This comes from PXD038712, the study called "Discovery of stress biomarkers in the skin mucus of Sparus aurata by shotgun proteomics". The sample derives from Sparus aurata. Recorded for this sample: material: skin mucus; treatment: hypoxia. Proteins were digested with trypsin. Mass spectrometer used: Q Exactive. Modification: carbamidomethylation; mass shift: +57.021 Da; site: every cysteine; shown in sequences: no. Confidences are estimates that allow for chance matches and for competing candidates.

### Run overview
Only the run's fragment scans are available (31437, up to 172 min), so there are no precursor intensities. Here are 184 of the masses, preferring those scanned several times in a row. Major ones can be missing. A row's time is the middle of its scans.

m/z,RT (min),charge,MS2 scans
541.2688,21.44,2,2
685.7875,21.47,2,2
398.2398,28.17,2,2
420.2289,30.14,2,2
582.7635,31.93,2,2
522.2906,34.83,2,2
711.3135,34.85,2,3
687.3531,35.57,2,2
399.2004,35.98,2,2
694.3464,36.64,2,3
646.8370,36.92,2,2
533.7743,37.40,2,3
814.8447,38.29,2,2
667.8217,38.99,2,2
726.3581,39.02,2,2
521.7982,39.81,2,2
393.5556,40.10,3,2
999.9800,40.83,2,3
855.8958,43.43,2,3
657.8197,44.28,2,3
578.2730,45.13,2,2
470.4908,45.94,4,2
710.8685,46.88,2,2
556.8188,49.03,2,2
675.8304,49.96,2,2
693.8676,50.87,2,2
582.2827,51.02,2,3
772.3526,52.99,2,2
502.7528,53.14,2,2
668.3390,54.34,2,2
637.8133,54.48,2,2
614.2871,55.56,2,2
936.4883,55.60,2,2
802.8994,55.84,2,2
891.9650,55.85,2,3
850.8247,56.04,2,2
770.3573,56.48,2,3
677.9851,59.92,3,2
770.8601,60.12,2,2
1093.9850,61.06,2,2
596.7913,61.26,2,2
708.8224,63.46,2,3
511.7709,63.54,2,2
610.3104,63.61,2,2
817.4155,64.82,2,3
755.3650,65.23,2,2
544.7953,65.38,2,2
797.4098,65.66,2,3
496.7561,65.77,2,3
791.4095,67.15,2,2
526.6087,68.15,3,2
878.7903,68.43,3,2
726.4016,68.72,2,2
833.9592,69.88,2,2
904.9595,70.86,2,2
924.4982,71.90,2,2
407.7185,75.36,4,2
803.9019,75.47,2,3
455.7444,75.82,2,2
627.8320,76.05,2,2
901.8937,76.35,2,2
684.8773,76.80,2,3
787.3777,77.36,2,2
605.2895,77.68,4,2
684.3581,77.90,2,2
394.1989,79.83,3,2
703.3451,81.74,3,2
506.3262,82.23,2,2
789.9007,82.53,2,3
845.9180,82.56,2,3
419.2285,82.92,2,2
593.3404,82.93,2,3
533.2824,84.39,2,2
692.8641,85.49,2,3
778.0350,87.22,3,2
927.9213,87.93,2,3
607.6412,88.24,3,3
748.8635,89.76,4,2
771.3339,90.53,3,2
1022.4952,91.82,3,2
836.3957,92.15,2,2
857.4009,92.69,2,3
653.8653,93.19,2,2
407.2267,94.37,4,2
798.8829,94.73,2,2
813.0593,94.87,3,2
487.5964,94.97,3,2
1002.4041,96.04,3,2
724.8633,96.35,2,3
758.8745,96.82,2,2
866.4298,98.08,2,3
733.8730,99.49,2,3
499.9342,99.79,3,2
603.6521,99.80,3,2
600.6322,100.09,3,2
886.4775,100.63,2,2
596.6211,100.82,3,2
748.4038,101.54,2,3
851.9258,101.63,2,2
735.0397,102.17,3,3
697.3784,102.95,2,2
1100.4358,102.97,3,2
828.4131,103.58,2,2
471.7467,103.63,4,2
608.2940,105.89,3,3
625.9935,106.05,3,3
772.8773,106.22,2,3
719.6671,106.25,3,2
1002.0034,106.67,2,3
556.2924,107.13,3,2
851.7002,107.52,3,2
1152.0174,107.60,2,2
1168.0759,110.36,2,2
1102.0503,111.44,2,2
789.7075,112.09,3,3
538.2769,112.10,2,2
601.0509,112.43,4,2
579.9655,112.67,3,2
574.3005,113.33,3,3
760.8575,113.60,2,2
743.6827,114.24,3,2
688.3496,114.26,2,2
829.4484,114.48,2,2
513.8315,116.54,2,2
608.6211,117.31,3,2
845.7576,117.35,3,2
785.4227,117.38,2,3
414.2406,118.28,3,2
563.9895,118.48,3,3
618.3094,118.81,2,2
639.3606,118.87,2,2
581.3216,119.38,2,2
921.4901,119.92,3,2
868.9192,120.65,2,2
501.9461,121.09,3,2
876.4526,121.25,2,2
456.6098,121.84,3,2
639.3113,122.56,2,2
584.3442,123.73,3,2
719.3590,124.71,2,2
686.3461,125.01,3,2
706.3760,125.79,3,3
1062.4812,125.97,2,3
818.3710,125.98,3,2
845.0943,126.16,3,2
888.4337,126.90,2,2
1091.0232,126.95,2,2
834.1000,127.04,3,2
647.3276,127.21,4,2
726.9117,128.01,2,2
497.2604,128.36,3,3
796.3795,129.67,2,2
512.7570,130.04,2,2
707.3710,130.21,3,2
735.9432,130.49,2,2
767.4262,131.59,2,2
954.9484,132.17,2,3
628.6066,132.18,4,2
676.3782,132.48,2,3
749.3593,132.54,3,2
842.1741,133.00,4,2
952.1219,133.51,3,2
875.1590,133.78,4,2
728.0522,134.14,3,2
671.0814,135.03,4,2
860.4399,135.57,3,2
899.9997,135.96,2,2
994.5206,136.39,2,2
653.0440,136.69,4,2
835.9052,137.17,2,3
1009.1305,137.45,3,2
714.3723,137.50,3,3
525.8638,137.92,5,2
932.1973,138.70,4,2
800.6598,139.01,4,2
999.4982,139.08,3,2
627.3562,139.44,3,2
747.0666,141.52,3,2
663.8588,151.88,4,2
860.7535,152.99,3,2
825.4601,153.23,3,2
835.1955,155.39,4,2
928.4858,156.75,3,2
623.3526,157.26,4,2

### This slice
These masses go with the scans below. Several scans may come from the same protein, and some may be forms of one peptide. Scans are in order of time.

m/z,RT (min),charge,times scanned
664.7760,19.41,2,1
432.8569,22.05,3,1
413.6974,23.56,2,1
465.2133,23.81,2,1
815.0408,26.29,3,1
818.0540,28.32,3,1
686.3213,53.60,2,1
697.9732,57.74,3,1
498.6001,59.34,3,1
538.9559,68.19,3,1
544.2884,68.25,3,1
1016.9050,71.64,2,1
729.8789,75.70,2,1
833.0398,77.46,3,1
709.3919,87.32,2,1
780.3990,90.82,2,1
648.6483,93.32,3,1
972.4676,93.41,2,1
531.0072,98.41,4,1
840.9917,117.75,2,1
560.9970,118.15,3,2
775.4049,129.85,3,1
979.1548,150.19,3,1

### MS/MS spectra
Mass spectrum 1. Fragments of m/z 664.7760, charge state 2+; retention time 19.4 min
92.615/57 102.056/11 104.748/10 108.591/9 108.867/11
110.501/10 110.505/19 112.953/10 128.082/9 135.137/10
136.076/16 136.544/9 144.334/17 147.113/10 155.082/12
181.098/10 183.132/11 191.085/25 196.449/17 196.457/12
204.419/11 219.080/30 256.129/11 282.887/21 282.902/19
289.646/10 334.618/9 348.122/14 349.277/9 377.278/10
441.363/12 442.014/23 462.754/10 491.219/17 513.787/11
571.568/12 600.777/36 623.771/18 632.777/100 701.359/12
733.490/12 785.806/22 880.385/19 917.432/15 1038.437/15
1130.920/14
Peak identities:
m/z 147.113: y1
m/z 880.385: y7
m/z 491.219: y8++
m/z 219.080: b2
m/z 348.122: b3
m/z 701.359: y6-CH4SO
m/z 917.432: y8-CH4SO
m/z 155.082: b2-CH4SO
m/z 191.085: a2
m/z 632.777: precursor-CH4SO++
m/z 102.056: imm(E)
Match: M[Oxidation]AETDADRM[Oxidation]EK
Estimated confidence: 90%
Protein: Lysozyme g (lys, B2RFG5)

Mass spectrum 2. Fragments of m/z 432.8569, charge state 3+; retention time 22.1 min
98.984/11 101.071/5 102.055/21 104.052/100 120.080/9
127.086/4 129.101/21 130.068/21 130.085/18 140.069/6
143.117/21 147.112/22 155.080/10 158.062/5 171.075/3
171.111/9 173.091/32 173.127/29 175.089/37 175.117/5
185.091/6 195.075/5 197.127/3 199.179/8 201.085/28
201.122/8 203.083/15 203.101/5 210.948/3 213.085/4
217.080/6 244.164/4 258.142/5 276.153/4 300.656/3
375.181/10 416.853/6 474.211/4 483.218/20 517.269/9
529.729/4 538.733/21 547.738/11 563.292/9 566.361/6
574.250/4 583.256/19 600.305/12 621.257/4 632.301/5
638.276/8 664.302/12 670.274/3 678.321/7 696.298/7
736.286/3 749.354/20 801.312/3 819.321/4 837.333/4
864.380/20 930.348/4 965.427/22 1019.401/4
Peak identities:
m/z 147.112: y1
m/z 276.153: y2
m/z 563.292: y4
m/z 678.321: y5
m/z 749.354: y6
m/z 375.181: y6++
m/z 864.380: y7
m/z 965.427: y8
m/z 483.218: y8++
m/z 547.738: y9++
m/z 583.256: y10++
m/z 203.083: b2
m/z 129.101: y1-H2O
m/z 130.085: y1-NH3
m/z 258.142: y2-H2O
m/z 130.068: y2-NH3++
m/z 474.211: y8-H2O++
m/z 538.733: y9-H2O++
m/z 574.250: y10-H2O++
m/z 175.089: a2
m/z 173.091: int. AE-CO
m/z 201.085: int. AE
m/z 217.080: int. TD
m/z 102.055: imm(E)
m/z 104.052: imm(M)
Match: MAETDADRMEK
Estimated confidence: 99%
Protein: Lysozyme g (lys, B2RFG5)

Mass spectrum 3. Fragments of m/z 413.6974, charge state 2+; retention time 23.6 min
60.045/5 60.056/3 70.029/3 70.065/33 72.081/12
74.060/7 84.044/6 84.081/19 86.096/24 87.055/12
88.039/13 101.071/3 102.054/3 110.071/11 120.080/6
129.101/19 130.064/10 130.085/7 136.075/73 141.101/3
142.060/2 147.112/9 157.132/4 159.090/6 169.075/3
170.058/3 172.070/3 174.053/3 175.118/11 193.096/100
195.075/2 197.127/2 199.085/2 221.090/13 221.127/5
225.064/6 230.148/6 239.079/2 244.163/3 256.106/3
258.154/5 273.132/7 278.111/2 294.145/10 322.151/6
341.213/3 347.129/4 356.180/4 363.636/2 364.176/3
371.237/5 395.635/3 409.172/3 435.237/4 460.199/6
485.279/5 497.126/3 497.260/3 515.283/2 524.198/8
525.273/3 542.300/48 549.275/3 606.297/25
Peak identities:
m/z 175.118: y1
m/z 322.151: y2
m/z 435.237: y3
m/z 549.275: y4
m/z 606.297: y5
m/z 221.090: b2
m/z 278.111: b3
m/z 258.154: y2-CH4SO
m/z 371.237: y3-CH4SO
m/z 485.279: y4-CH4SO
m/z 542.300: y5-CH4SO
m/z 193.096: a2
m/z 172.070: int. GN
m/z 86.096: imm(L/I)
m/z 87.055: imm(N)
m/z 136.075: imm(Y)
Match: GYGNIM[Oxidation]R
Estimated confidence: 99%
Protein: a variant or close relative of Lysozyme g (lys, B2RFG5)

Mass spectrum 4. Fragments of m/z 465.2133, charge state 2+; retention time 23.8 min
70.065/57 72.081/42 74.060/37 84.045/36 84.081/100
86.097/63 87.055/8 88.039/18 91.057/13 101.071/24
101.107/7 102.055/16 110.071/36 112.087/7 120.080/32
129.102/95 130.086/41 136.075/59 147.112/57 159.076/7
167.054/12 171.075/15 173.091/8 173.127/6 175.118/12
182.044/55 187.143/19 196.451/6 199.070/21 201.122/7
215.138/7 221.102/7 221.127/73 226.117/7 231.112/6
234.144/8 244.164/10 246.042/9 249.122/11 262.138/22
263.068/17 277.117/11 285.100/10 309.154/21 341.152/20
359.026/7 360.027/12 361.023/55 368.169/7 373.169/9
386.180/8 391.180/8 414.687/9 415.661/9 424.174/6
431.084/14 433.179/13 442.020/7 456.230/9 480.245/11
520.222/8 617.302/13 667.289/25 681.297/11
Peak identities:
m/z 147.112: y1
m/z 234.144: y2
m/z 681.297: y5
m/z 341.152: y5++
m/z 414.687: y6++
m/z 249.122: b2
m/z 386.180: b3
m/z 129.102: y1-H2O
m/z 130.086: y1-NH3
m/z 480.245: y4-CH4SO
m/z 617.302: y5-CH4SO
m/z 309.154: y5-CH4SO++
m/z 231.112: b2-H2O
m/z 368.169: b3-H2O
m/z 74.060: a1
m/z 221.127: a2
m/z 84.081: imm(K-NH3)
m/z 101.107: imm(K)
m/z 110.071: imm(H)
m/z 120.080: imm(F)
m/z 136.075: imm(Y)
Match: TFHM[Oxidation]YSK
Estimated confidence: 99%
Protein: Proteasome subunit alpha type (PSMA5, A0A2R2YUM3)

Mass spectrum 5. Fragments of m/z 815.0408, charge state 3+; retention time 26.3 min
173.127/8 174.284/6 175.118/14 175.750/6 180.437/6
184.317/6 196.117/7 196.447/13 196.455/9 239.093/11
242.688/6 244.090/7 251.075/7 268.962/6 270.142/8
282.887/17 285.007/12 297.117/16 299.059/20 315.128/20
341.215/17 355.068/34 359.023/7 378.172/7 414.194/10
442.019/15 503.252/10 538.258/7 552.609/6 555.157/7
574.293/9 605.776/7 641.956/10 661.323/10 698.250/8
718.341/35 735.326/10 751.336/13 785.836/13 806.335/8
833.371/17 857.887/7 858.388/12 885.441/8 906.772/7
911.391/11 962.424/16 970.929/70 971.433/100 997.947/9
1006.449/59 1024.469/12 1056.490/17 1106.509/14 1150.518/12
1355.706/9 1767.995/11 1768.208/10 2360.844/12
Peak identities:
m/z 175.118: y1
m/z 574.293: y6
m/z 661.323: y7
m/z 718.341: y8
m/z 833.371: y9
m/z 751.336: y15++
m/z 857.887: y17++
m/z 1006.449: y20++
m/z 1106.509: y22++
m/z 503.252: b6
m/z 885.441: b9
m/z 970.929: b20++
m/z 997.947: y20-NH3++
m/z 315.128: b4-H2O
m/z 414.194: b5-H2O
m/z 962.424: b20-NH3++
m/z 858.388: y17++ iso1
m/z 971.433: b20++ iso1
Match: GSSTVAPERGPQADEQDGSAEAGAR
Estimated confidence: 99%
Protein: Protein phosphatase 1 regulatory subunit 9B (PPP1R9B, A0A671XSU9)

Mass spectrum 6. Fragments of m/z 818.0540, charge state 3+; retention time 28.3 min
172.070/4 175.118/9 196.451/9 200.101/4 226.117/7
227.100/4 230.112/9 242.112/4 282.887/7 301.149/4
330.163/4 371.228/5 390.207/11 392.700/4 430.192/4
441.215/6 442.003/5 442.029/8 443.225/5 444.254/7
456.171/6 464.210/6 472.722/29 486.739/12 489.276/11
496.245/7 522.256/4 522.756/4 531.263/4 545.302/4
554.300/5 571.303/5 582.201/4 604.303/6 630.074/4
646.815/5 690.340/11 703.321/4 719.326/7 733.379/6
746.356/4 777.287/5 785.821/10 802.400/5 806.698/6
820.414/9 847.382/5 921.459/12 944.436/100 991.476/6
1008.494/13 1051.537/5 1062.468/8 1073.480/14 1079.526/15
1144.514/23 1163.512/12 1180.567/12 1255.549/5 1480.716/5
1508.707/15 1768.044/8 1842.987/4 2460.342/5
Peak identities:
m/z 175.118: y1
m/z 390.207: y4
m/z 489.276: y5
m/z 604.303: y6
m/z 719.326: y7
m/z 847.382: y8
m/z 944.436: y9
m/z 472.722: y9++
m/z 1073.480: y10
m/z 1144.514: y11
m/z 703.321: y21+++
m/z 444.254: b4
m/z 545.302: b5
m/z 733.379: b7
m/z 820.414: b8
m/z 921.459: b9
m/z 1008.494: b10
m/z 1079.526: b11
m/z 1180.567: b12
m/z 690.340: b14++
m/z 1508.707: b15
m/z 464.210: y9-NH3++
m/z 1255.549: y12-NH3
m/z 802.400: b8-H2O
m/z 531.263: b11-H2O++
m/z 1051.537: a11
m/z 1480.716: a15
m/z 200.101: int. QA
m/z 226.117: int. PQ
m/z 227.100: int. EP
m/z 230.112: int. TQ
m/z 301.149: int. ATQ
m/z 430.192: int. TQAE
m/z 456.171: int. PQDD
Match: RSTVTSTSTSATQAEPQDDVSGAR
Estimated confidence: 99%
Protein: Proline dehydrogenase (prodhb, A0A671XMM6)

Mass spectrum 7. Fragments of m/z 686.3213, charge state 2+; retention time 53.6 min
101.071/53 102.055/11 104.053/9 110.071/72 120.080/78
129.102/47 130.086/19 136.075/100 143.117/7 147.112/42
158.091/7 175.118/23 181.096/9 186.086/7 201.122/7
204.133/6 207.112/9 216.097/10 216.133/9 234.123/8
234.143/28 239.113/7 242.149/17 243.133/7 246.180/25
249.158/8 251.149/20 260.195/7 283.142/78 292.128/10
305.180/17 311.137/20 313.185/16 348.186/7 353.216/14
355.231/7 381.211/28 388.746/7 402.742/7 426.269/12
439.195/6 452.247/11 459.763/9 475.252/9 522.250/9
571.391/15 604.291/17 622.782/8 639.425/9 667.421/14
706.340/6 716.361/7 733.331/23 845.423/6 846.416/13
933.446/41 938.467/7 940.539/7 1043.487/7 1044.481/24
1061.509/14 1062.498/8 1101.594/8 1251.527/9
Peak identities:
m/z 147.112: y1
m/z 246.180: y2
m/z 475.252: y4
m/z 604.291: y5
m/z 733.331: y6
m/z 846.416: y7
m/z 933.446: y8
m/z 1061.509: y9
m/z 311.137: b2
m/z 439.195: b3
m/z 129.102: y1-H2O
m/z 130.086: y1-NH3
m/z 1043.487: y9-H2O
m/z 1044.481: y9-NH3
m/z 522.250: y9-H2O++
m/z 283.142: a2
m/z 201.122: int. SL
m/z 216.097: int. QS
m/z 243.133: int. LE
m/z 292.128: int. YQ
m/z 101.071: imm(Q)
m/z 102.055: imm(E)
m/z 120.080: imm(F)
m/z 136.075: imm(Y)
Match: FYQSLEENDVK
Estimated confidence: 90%
Protein: Mesencephalic astrocyte-derived neurotrophic factor (MANF, A0A671W811)

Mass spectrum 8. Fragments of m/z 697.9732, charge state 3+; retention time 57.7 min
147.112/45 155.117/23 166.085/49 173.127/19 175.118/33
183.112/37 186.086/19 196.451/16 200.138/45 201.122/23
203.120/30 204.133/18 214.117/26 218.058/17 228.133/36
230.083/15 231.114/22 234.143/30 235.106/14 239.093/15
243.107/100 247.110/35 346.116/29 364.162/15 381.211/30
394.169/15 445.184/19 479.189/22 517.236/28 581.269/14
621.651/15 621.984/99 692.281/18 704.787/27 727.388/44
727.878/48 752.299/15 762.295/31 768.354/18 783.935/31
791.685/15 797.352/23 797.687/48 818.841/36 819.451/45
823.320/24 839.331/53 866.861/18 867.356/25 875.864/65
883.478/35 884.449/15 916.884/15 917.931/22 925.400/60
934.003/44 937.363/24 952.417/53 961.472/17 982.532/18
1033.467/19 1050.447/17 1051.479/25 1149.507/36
Peak identities:
m/z 147.112: y1
m/z 234.143: y2
m/z 381.211: y3
m/z 1033.467: y8
m/z 517.236: y8++
m/z 704.787: y11++
m/z 762.295: y12++
m/z 818.841: y13++
m/z 875.864: y14++
m/z 925.400: y15++
m/z 243.107: b3
m/z 866.861: y14-H2O++
m/z 867.356: y14-NH3++
m/z 916.884: y15-NH3++
m/z 797.352: b8-H2O
Match: GGQVNLDMEDHRDEDFSK
Estimated confidence: 99%
Protein: NSFL1 cofactor p47 (NSFL1C, A0A671WXW5)

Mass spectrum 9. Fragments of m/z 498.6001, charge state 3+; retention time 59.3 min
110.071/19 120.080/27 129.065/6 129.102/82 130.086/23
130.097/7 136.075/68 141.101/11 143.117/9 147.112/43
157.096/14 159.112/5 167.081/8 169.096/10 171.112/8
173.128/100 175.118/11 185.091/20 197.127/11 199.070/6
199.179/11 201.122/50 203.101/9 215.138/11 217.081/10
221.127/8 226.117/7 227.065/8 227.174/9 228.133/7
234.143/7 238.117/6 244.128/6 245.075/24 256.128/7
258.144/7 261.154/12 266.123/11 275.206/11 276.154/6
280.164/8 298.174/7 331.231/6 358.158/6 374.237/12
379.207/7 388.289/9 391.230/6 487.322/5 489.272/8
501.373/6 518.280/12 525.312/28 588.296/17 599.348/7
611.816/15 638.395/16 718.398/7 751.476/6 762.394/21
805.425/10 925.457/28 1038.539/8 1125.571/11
Peak identities:
m/z 147.112: y1
m/z 275.206: y2
m/z 388.289: y3
m/z 762.394: y7
m/z 925.457: y8
m/z 1038.539: y9
m/z 1125.571: y10
m/z 611.816: y11++
m/z 201.122: b2
m/z 129.102: y1-H2O
m/z 130.086: y1-NH3
m/z 173.128: a2
m/z 238.117: int. APS-H2O
m/z 256.128: int. APS
m/z 280.164: int. PSI-H2O
m/z 298.174: int. PSI
m/z 136.075: imm(Y)
Match: SLAPSIYGSDDLKK
Estimated confidence: 99%
Protein: DNA replication licensing factor MCM5 (MCM5, A0A671YLI5)

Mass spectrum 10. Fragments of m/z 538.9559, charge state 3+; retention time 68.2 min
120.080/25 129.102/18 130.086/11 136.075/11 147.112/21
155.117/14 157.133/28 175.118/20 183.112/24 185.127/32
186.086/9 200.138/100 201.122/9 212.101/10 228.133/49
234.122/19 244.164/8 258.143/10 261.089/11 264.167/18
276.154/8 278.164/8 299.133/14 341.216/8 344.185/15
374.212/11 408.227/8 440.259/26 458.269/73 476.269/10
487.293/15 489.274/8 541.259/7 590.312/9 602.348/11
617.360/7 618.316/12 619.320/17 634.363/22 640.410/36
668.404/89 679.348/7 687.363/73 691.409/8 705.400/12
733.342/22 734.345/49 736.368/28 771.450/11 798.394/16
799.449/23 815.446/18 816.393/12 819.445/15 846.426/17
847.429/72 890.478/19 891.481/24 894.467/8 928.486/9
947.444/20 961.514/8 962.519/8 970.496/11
Peak identities:
m/z 147.112: y1
m/z 276.154: y2
m/z 476.269: y4
m/z 590.312: y5
m/z 687.363: y6
m/z 344.185: y6++
m/z 947.444: y8
m/z 458.269: b4
m/z 278.164: b5++
m/z 668.404: b6
m/z 799.449: b7
m/z 928.486: b8
m/z 129.102: y1-H2O
m/z 130.086: y1-NH3
m/z 258.143: y2-H2O
m/z 798.394: y7-H2O
m/z 440.259: b4-H2O
m/z 640.410: a6
m/z 771.450: a7
m/z 299.133: int. PNS
m/z 541.259: int. PNSIE
Match: RITSPLMEPNSIEK
Estimated confidence: 99%
Protein: Proteasome subunit alpha type (PSMA5, A0A2R2YUM3)
Another precursor seems to contribute: LAANAFLAQR [z=2] - y1 175.118, b2 185.127, y3 374.212, y4 487.293, y5 634.363, y6 705.400, y7 819.445, y8 890.478, y9 961.514

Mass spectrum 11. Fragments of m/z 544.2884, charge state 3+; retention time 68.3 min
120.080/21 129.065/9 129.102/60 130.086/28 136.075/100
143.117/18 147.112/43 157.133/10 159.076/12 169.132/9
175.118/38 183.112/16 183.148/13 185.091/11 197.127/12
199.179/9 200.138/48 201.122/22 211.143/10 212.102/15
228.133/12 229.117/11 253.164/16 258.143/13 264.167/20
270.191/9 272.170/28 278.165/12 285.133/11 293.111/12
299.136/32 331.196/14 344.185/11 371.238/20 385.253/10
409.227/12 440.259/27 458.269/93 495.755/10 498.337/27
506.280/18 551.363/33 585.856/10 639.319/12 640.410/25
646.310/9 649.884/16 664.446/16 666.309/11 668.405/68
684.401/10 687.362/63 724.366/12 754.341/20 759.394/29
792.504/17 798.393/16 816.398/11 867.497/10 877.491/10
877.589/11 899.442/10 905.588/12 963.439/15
Compared with scan 10, this peptide measures about 16.00 Da heavier. Shared peaks include scan 10's b4, b5++, b6, y1, y6 and y6++. Shifted by that mass: scan 10's y8 to 963.439.
Peak identities:
m/z 147.112: y1
m/z 687.362: y6
m/z 344.185: y6++
m/z 816.398: y7
m/z 963.439: y8
m/z 270.191: b2
m/z 371.238: b3
m/z 458.269: b4
m/z 278.165: b5++
m/z 668.405: b6
m/z 129.102: y1-H2O
m/z 130.086: y1-NH3
m/z 258.143: y2-H2O
m/z 798.393: y7-H2O
m/z 899.442: y8-CH4SO
m/z 253.164: b2-NH3
m/z 440.259: b4-H2O
m/z 640.410: a6
Match: RITSPLM[Oxidation]EPNSIEK
Estimated confidence: 99%
Protein: Proteasome subunit alpha type (PSMA5, A0A2R2YUM3)
Another precursor seems to contribute: LRPIAIQLHQQPSK [z=3] - y3 331.196, b5 551.363, b6 664.446, y6 724.366, b7 792.504, b8 905.588

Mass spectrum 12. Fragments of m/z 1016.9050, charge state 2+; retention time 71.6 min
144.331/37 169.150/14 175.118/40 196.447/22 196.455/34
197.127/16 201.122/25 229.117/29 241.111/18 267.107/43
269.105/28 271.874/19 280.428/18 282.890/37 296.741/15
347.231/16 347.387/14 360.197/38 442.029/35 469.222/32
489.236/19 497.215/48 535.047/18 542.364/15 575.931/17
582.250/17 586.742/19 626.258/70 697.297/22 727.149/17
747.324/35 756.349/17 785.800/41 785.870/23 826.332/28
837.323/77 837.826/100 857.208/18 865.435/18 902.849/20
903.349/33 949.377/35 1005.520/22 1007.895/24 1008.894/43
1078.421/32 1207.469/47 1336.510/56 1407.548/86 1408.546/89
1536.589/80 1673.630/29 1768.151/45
Peak identities:
m/z 175.118: y1
m/z 360.197: y3
m/z 489.236: y4
m/z 747.324: y6
m/z 949.377: y8
m/z 1078.421: y9
m/z 1207.469: y10
m/z 1336.510: y11
m/z 1407.548: y12
m/z 1536.589: y13
m/z 902.849: y15++
m/z 229.117: b2
m/z 497.215: b4
m/z 626.258: b5
m/z 697.297: b6
m/z 826.332: b7
m/z 1673.630: b14
m/z 201.122: a2
m/z 469.222: a4
m/z 1007.895: precursor-H2O++
m/z 241.111: int. MH-CO
m/z 267.107: int. HE
m/z 269.105: int. MH
m/z 903.349: y15++ iso1
m/z 1408.546: y12 iso1
Match: DLMHEAEEESDEEEGQR
Estimated confidence: 99%
Protein: NSFL1 cofactor p47 (NSFL1C, A0A671WXW5)

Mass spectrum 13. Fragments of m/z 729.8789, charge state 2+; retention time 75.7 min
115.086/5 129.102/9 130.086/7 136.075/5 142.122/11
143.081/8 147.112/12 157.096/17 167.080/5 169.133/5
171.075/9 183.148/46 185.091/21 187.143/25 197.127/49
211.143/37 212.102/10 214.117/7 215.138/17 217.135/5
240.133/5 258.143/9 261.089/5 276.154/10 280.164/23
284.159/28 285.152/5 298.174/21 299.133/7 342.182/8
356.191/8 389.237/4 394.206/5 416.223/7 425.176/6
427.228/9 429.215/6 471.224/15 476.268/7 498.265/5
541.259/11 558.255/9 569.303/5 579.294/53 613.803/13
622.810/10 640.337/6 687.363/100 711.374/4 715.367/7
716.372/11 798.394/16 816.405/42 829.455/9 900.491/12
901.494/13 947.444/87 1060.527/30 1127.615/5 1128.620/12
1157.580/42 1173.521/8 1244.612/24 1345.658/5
Compared with scan 10, the neutral mass is about 156.10 Da lighter. The peaks in common include that scan's y1, y2, y4, y6 and y8.
Peak identities:
m/z 147.112: y1
m/z 276.154: y2
m/z 389.237: y3
m/z 476.268: y4
m/z 687.363: y6
m/z 816.405: y7
m/z 947.444: y8
m/z 1060.527: y9
m/z 1157.580: y10
m/z 579.294: y10++
m/z 1244.612: y11
m/z 622.810: y11++
m/z 1345.658: y12
m/z 215.138: b2
m/z 129.102: y1-H2O
m/z 130.086: y1-NH3
m/z 258.143: y2-H2O
m/z 798.394: y7-H2O
m/z 613.803: y11-H2O++
m/z 197.127: b2-H2O
m/z 284.159: b3-H2O
m/z 187.143: a2
m/z 157.096: int. SP-CO
m/z 167.080: int. SP-H2O
m/z 183.148: int. PL-CO
m/z 185.091: int. SP
m/z 211.143: int. PL
m/z 212.102: int. PN
m/z 261.089: int. ME
m/z 280.164: int. SPL-H2O
m/z 298.174: int. SPL
m/z 299.133: int. PNS
m/z 342.182: int. PLM
m/z 429.215: int. SPLM
m/z 471.224: int. PLME
m/z 541.259: int. PNSIE
Match: ITSPLMEPNSIEK
Estimated confidence: 99%
Protein: Proteasome subunit alpha type (PSMA5, A0A2R2YUM3)

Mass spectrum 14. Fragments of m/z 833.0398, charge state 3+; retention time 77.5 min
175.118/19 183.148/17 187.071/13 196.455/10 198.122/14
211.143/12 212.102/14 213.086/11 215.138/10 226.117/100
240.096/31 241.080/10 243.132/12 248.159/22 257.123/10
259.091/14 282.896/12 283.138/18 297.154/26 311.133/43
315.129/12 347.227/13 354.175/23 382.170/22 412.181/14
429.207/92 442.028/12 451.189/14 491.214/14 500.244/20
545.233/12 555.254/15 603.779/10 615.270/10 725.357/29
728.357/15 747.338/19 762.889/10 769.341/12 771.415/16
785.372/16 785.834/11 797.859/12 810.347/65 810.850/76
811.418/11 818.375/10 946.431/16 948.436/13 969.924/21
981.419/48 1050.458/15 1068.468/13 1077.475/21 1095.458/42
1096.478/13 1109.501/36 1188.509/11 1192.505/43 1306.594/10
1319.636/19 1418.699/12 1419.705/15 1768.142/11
Peak identities:
m/z 175.118: y1
m/z 769.341: y6
m/z 981.419: y8
m/z 491.214: y8++
m/z 1095.458: y9
m/z 615.270: b5
m/z 728.357: b6
m/z 785.372: b7
m/z 948.436: b8
m/z 1077.475: b9
m/z 1192.505: b10
Match: ERAEEIGYEDPINPDYESTNR
Estimated confidence: 99%
Protein: Proline dehydrogenase (prodhb, A0A671XMM6)

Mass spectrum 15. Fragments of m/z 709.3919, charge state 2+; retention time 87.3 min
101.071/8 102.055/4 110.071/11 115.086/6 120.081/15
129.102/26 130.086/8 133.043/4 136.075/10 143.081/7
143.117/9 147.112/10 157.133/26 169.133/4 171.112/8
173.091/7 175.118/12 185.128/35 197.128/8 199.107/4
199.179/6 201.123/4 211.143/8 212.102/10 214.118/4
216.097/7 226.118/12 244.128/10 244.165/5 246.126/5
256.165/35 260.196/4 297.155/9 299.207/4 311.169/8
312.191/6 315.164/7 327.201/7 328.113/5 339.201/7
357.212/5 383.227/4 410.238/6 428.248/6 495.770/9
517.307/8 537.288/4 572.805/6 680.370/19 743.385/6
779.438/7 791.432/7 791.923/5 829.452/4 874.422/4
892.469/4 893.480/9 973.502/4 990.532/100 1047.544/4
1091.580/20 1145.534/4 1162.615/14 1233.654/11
Peak identities:
m/z 175.118: y1
m/z 517.307: y5
m/z 680.370: y6
m/z 779.438: y7
m/z 893.480: y8
m/z 990.532: y9
m/z 495.770: y9++
m/z 1091.580: y10
m/z 1162.615: y11
m/z 1233.654: y12
m/z 185.128: b2
m/z 256.165: b3
m/z 327.201: b4
m/z 428.248: b5
m/z 973.502: y9-NH3
m/z 537.288: y10-H2O++
m/z 572.805: y11-H2O++
m/z 410.238: b5-H2O
m/z 157.133: a2
m/z 299.207: a4
m/z 115.086: int. AA-CO
m/z 143.081: int. AA
m/z 171.112: int. TP-CO
m/z 173.091: int. AT
m/z 199.107: int. TP
m/z 201.123: int. SL
m/z 212.102: int. PN
m/z 214.118: int. NV
m/z 226.118: int. AAT-H2O
m/z 244.128: int. AAT
m/z 311.169: int. PNV
m/z 357.212: int. LAAT
m/z 136.075: imm(Y)
Match: ALAATPNVYASLAR
Estimated confidence: 99%
Protein: DNA replication licensing factor MCM5 (MCM5, A0A671YLI5)

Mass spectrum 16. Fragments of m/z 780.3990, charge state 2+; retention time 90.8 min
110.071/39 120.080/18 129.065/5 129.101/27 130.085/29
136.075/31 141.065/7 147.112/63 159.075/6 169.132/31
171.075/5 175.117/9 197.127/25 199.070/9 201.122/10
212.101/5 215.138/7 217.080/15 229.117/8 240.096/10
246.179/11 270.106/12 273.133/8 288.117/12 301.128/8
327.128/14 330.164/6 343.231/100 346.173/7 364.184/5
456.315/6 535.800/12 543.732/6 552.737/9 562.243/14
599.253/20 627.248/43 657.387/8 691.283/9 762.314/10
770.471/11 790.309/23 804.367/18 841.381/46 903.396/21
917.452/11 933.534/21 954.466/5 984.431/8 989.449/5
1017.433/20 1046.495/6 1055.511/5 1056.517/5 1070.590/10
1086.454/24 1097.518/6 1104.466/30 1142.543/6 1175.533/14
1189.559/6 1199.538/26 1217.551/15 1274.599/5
Peak identities:
m/z 147.112: y1
m/z 246.179: y2
m/z 343.231: y3
m/z 456.315: y4
m/z 657.387: y6
m/z 770.471: y7
m/z 933.534: y8
m/z 1070.590: y9
m/z 535.800: y9++
m/z 240.096: b2
m/z 327.128: b3
m/z 627.248: b5
m/z 790.309: b6
m/z 903.396: b7
m/z 1017.433: b8
m/z 1104.466: b9
m/z 552.737: b9++
m/z 1217.551: b10
m/z 129.101: y1-H2O
m/z 130.085: y1-NH3
m/z 1086.454: b9-H2O
m/z 543.732: b9-H2O++
m/z 1199.538: b10-H2O
m/z 212.101: a2
m/z 599.253: a5
m/z 762.314: a6
m/z 1189.559: a10
m/z 169.132: int. PV-CO
m/z 197.127: int. PV
m/z 201.122: int. SL
m/z 273.133: int. YH-CO
m/z 301.128: int. YH
m/z 110.071: imm(H)
m/z 136.075: imm(Y)
Match: [Gln->pyro-Glu]-QQSYHYLNSLPVK
Estimated confidence: 99%
Protein: NPC intracellular cholesterol transporter 2 (NPC2, A0A671U8U5)
Another precursor seems to contribute: ASEVEEILEGNDEK [z=2] - b2 159.075, b3 288.117, y5 562.243, y6 691.283, y7 804.367, y8 917.452, y9 1046.495, y10 1175.533, y11 1274.599

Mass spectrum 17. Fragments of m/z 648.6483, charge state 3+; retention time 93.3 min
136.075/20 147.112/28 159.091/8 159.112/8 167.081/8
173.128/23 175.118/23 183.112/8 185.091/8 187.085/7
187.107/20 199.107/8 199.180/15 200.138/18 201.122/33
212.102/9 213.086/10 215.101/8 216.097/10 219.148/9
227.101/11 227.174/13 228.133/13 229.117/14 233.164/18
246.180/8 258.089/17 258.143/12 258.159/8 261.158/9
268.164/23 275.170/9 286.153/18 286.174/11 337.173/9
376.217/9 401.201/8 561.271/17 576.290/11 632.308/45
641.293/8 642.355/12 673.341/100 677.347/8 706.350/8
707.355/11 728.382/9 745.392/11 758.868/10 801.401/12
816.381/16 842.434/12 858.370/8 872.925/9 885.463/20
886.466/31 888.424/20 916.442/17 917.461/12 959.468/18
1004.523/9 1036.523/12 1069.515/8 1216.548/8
Peak identities:
m/z 175.118: y1
m/z 576.290: y4
m/z 673.341: y5
m/z 337.173: y5++
m/z 801.401: y6
m/z 401.201: y6++
m/z 888.424: y7
m/z 959.468: y8
m/z 1216.548: y10
m/z 187.107: b2
m/z 286.174: b3
m/z 728.382: b7
m/z 268.164: b3-H2O
m/z 159.112: a2
Match: VSVVDIDPCASQPCQLR
Estimated confidence: 99%
Protein: NPC intracellular cholesterol transporter 2 (NPC2, A0A671U8U5)

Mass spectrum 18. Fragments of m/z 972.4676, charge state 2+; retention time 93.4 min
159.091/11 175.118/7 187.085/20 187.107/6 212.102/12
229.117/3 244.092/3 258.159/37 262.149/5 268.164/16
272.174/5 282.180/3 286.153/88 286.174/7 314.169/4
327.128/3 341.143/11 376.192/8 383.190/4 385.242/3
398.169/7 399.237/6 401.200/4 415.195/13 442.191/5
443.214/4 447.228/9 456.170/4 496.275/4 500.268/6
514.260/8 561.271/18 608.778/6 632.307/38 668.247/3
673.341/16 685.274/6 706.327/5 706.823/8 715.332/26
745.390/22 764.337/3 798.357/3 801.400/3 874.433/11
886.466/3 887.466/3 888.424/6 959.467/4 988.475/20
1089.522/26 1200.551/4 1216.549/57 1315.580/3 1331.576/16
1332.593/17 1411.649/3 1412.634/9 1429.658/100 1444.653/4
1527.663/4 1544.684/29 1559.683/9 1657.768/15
Same neutral mass as scan 17, in a different charge state and at about the same time. Shared peaks include scan 17's b2, b3, y1, y5, y6, y7, y8 and y10.
Peak identities:
m/z 175.118: y1
m/z 673.341: y5
m/z 801.400: y6
m/z 888.424: y7
m/z 959.467: y8
m/z 1216.549: y10
m/z 608.778: y10++
m/z 1331.576: y11
m/z 1444.653: y12
m/z 1559.683: y13
m/z 187.107: b2
m/z 286.174: b3
m/z 385.242: b4
m/z 500.268: b5
m/z 399.237: y3-NH3
m/z 268.164: b3-H2O
m/z 314.169: int. VVD
m/z 401.200: int. SVVD
m/z 443.214: int. VDID
Match: VSVVDIDPCASQPCQLR
Estimated confidence: 99%
Protein: NPC intracellular cholesterol transporter 2 (NPC2, A0A671U8U5)
Another precursor seems to contribute: VWLDPNETNEIANANSR [z=2] - y2 262.149, b2 286.153, y3 376.192, y4 447.228, b4 514.260, y5 561.271, y6 632.307, y7 745.390, y8 874.433, y9 988.475, y10 1089.522, y13 1429.658, y14 1544.684, y15 1657.768

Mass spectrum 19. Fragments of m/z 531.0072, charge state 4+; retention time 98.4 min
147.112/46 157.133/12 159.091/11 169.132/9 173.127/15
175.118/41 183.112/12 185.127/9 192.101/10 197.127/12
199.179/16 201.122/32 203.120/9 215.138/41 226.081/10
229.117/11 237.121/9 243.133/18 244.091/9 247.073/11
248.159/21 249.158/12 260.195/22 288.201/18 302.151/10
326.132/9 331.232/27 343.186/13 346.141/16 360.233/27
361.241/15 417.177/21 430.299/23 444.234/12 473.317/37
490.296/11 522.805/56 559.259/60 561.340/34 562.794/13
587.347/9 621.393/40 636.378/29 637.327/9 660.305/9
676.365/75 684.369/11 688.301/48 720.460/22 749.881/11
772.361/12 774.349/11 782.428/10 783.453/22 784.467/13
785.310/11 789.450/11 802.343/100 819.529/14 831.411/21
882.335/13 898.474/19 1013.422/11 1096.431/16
Peak identities:
m/z 175.118: y1
m/z 360.233: y3
m/z 473.317: y4
m/z 636.378: y5
m/z 783.453: y6
m/z 898.474: y7
m/z 749.881: y12++
m/z 831.411: y13++
m/z 243.133: b2
m/z 215.138: a2
Match: LEGCYTRDEVDFYLGKR
Estimated confidence: 99%
Protein: Large ribosomal subunit protein eL33 (RPL35A, A0A671THL9)
Another precursor seems to contribute: QDVVFLITK [z=2] - y1 147.112, b2 244.091, y2 248.159, y3 361.241, y5 621.393, y6 720.460, y7 819.529

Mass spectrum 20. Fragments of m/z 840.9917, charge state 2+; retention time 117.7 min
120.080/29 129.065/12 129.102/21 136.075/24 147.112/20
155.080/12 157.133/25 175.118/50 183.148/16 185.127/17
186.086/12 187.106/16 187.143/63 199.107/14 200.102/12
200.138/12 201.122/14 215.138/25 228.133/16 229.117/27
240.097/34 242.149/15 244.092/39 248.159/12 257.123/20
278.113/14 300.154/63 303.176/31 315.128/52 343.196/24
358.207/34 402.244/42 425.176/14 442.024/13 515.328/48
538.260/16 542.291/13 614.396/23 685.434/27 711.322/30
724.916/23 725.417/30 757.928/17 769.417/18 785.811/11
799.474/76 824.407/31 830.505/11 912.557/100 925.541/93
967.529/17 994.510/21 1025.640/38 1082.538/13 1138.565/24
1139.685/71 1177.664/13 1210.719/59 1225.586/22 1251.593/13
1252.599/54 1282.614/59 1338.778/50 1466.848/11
Peak identities:
m/z 175.118: y1
m/z 303.176: y2
m/z 402.244: y3
m/z 515.328: y4
m/z 614.396: y5
m/z 685.434: y6
m/z 799.474: y7
m/z 912.557: y8
m/z 1025.640: y9
m/z 1139.685: y10
m/z 1210.719: y11
m/z 1338.778: y12
m/z 1466.848: y13
m/z 215.138: b2
m/z 343.196: b3
m/z 542.291: b5
m/z 769.417: b7
m/z 187.143: a2
m/z 186.086: int. AN
m/z 200.102: int. QA
m/z 200.138: int. NL-CO
m/z 228.133: int. NL
m/z 242.149: int. LQ
m/z 257.123: int. QQ
Match: TLQQANLLNAVIVQR
Estimated confidence: 99%
Protein: NSFL1 cofactor p47 (NSFL1C, A0A671WXW5)

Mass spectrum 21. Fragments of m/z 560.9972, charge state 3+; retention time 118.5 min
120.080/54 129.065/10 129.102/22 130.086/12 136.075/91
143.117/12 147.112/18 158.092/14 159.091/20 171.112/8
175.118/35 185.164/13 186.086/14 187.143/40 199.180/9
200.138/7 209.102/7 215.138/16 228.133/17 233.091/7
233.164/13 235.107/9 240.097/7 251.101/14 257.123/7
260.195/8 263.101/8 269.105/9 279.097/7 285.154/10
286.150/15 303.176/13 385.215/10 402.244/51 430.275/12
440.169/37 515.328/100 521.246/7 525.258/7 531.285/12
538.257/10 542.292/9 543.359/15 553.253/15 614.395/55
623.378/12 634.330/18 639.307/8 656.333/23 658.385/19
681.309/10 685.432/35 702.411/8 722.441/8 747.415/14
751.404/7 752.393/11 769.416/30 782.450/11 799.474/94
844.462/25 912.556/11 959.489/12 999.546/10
Same neutral mass as scan 20, in a different charge state. Recurring here: that scan's y1, y2, y3, y4, y5, y6, y7 and y8.
Peak identities:
m/z 175.118: y1
m/z 303.176: y2
m/z 402.244: y3
m/z 515.328: y4
m/z 614.395: y5
m/z 685.432: y6
m/z 799.474: y7
m/z 912.556: y8
m/z 215.138: b2
m/z 542.292: b5
m/z 656.333: b6
m/z 769.416: b7
m/z 158.092: y1-NH3
m/z 286.150: y2-NH3
m/z 385.215: y3-NH3
m/z 782.450: y7-NH3
m/z 639.307: b6-NH3
m/z 751.404: b7-H2O
m/z 752.393: b7-NH3
m/z 187.143: a2
m/z 143.117: int. AV-CO
m/z 171.112: int. AV
m/z 186.086: int. AN
m/z 200.138: int. NL-CO
m/z 228.133: int. NL
m/z 257.123: int. QQ
m/z 285.154: int. NAV
Match: TLQQANLLNAVIVQR
Estimated confidence: 99%
Protein: NSFL1 cofactor p47 (NSFL1C, A0A671WXW5)

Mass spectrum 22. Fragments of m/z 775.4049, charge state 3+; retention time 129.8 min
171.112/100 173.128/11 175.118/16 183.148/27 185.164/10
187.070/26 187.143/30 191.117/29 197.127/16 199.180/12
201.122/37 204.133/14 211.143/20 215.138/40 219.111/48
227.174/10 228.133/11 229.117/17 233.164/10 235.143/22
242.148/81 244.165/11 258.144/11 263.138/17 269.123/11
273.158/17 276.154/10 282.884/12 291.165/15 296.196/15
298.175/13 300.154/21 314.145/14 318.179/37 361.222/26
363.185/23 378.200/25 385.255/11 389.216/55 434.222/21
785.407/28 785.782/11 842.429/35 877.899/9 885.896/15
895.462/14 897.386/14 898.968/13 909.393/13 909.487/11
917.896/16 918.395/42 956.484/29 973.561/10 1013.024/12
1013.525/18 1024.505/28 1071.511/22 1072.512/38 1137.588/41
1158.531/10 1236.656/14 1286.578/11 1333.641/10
Peak identities:
m/z 204.133: y2
m/z 291.165: y3
m/z 785.407: y14++
m/z 842.429: y15++
m/z 898.968: y16++
m/z 956.484: y17++
m/z 1013.024: y18++
m/z 187.070: b2
m/z 300.154: b3
m/z 1013.525: y18++ iso1
Match: EGIIDINPDEEPLRSELLSGK
Estimated confidence: 90%
Protein: Tyrosine-protein phosphatase non-receptor type 9 (ptpn9b, A0A671U323)

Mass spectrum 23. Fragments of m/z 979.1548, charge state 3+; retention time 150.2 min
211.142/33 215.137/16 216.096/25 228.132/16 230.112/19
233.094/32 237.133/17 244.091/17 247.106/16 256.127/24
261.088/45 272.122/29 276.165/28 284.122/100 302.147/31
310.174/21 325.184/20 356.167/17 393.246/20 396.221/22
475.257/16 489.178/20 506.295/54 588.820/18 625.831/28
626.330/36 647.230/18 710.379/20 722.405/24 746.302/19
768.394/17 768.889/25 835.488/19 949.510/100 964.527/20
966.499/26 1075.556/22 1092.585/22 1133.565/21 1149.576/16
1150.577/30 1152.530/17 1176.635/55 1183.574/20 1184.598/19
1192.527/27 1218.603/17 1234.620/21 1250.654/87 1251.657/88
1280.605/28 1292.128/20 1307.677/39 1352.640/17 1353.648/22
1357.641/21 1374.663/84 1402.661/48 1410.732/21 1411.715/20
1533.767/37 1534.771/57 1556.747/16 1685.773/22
Peak identities:
m/z 310.174: y2
m/z 506.295: y4
m/z 710.379: y6
m/z 966.499: y9
m/z 1176.635: y11
m/z 588.820: y11++
m/z 1410.732: y13
Match: VYFGQLLGMCDQISFPLGQAGFPVYK
Estimated confidence: 60%
Protein: Proline dehydrogenase (prodhb, A0A671XMM6), if the peptide is right

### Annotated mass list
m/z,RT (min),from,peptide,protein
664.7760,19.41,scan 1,M[Oxidation]AETDADRM[Oxidation]EK,lys
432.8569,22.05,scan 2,MAETDADRMEK,lys
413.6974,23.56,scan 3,GYGNIM[Oxidation]R,a variant or close relative of lys
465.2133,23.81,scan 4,TFHM[Oxidation]YSK,PSMA5
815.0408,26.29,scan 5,GSSTVAPERGPQADEQDGSAEAGAR,PPP1R9B
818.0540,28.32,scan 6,RSTVTSTSTSATQAEPQDDVSGAR,prodhb
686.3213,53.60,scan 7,FYQSLEENDVK,MANF
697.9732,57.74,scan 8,GGQVNLDMEDHRDEDFSK,NSFL1C
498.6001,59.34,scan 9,SLAPSIYGSDDLKK,MCM5
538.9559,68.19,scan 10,RITSPLMEPNSIEK,PSMA5
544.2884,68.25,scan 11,RITSPLM[Oxidation]EPNSIEK,PSMA5
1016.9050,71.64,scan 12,DLMHEAEEESDEEEGQR,NSFL1C
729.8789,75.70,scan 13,ITSPLMEPNSIEK,PSMA5
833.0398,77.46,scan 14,ERAEEIGYEDPINPDYESTNR,prodhb
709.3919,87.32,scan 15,ALAATPNVYASLAR,MCM5
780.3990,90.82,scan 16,[Gln->pyro-Glu]-QQSYHYLNSLPVK,NPC2
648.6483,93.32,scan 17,VSVVDIDPCASQPCQLR,NPC2
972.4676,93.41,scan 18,VSVVDIDPCASQPCQLR,NPC2
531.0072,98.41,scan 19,LEGCYTRDEVDFYLGKR,RPL35A
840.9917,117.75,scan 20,TLQQANLLNAVIVQR,NSFL1C
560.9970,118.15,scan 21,TLQQANLLNAVIVQR,NSFL1C
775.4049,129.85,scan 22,EGIIDINPDEEPLRSELLSGK,ptpn9b
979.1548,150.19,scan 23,VYFGQLLGMCDQISFPLGQAGFPVYK (uncertain),"prodhb, if the peptide is right"

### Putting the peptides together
- Scans 1, 2 and 3: 2 peptides of Lysozyme g (lys, B2RFG5) or of its close relatives.
- Scans 4, 10, 11 and 13: 3 peptides of Proteasome subunit alpha type (PSMA5, A0A2R2YUM3). These scans cover residues 53-66 and 225-231 of its 241 residues.
- Scans 6 and 14: 2 peptides of Proline dehydrogenase (prodhb, A0A671XMM6). These scans cover residues 69-92 and 519-539 of its 668 residues. Scan 23 may belong here too.
- Scans 8, 12, 20 and 21: 3 peptides of NSFL1 cofactor p47 (NSFL1C, A0A671WXW5). These scans cover residues 78-94, 230-247 and 358-372 of its 374 residues.
- Scans 9 and 15: 2 peptides of DNA replication licensing factor MCM5 (MCM5, A0A671YLI5). These scans cover residues 327-354 of its 737 residues.
- Scans 16, 17 and 18: 2 peptides of NPC intracellular cholesterol transporter 2 (NPC2, A0A671U8U5). These scans cover residues 54-70 and 124-136 of its 169 residues.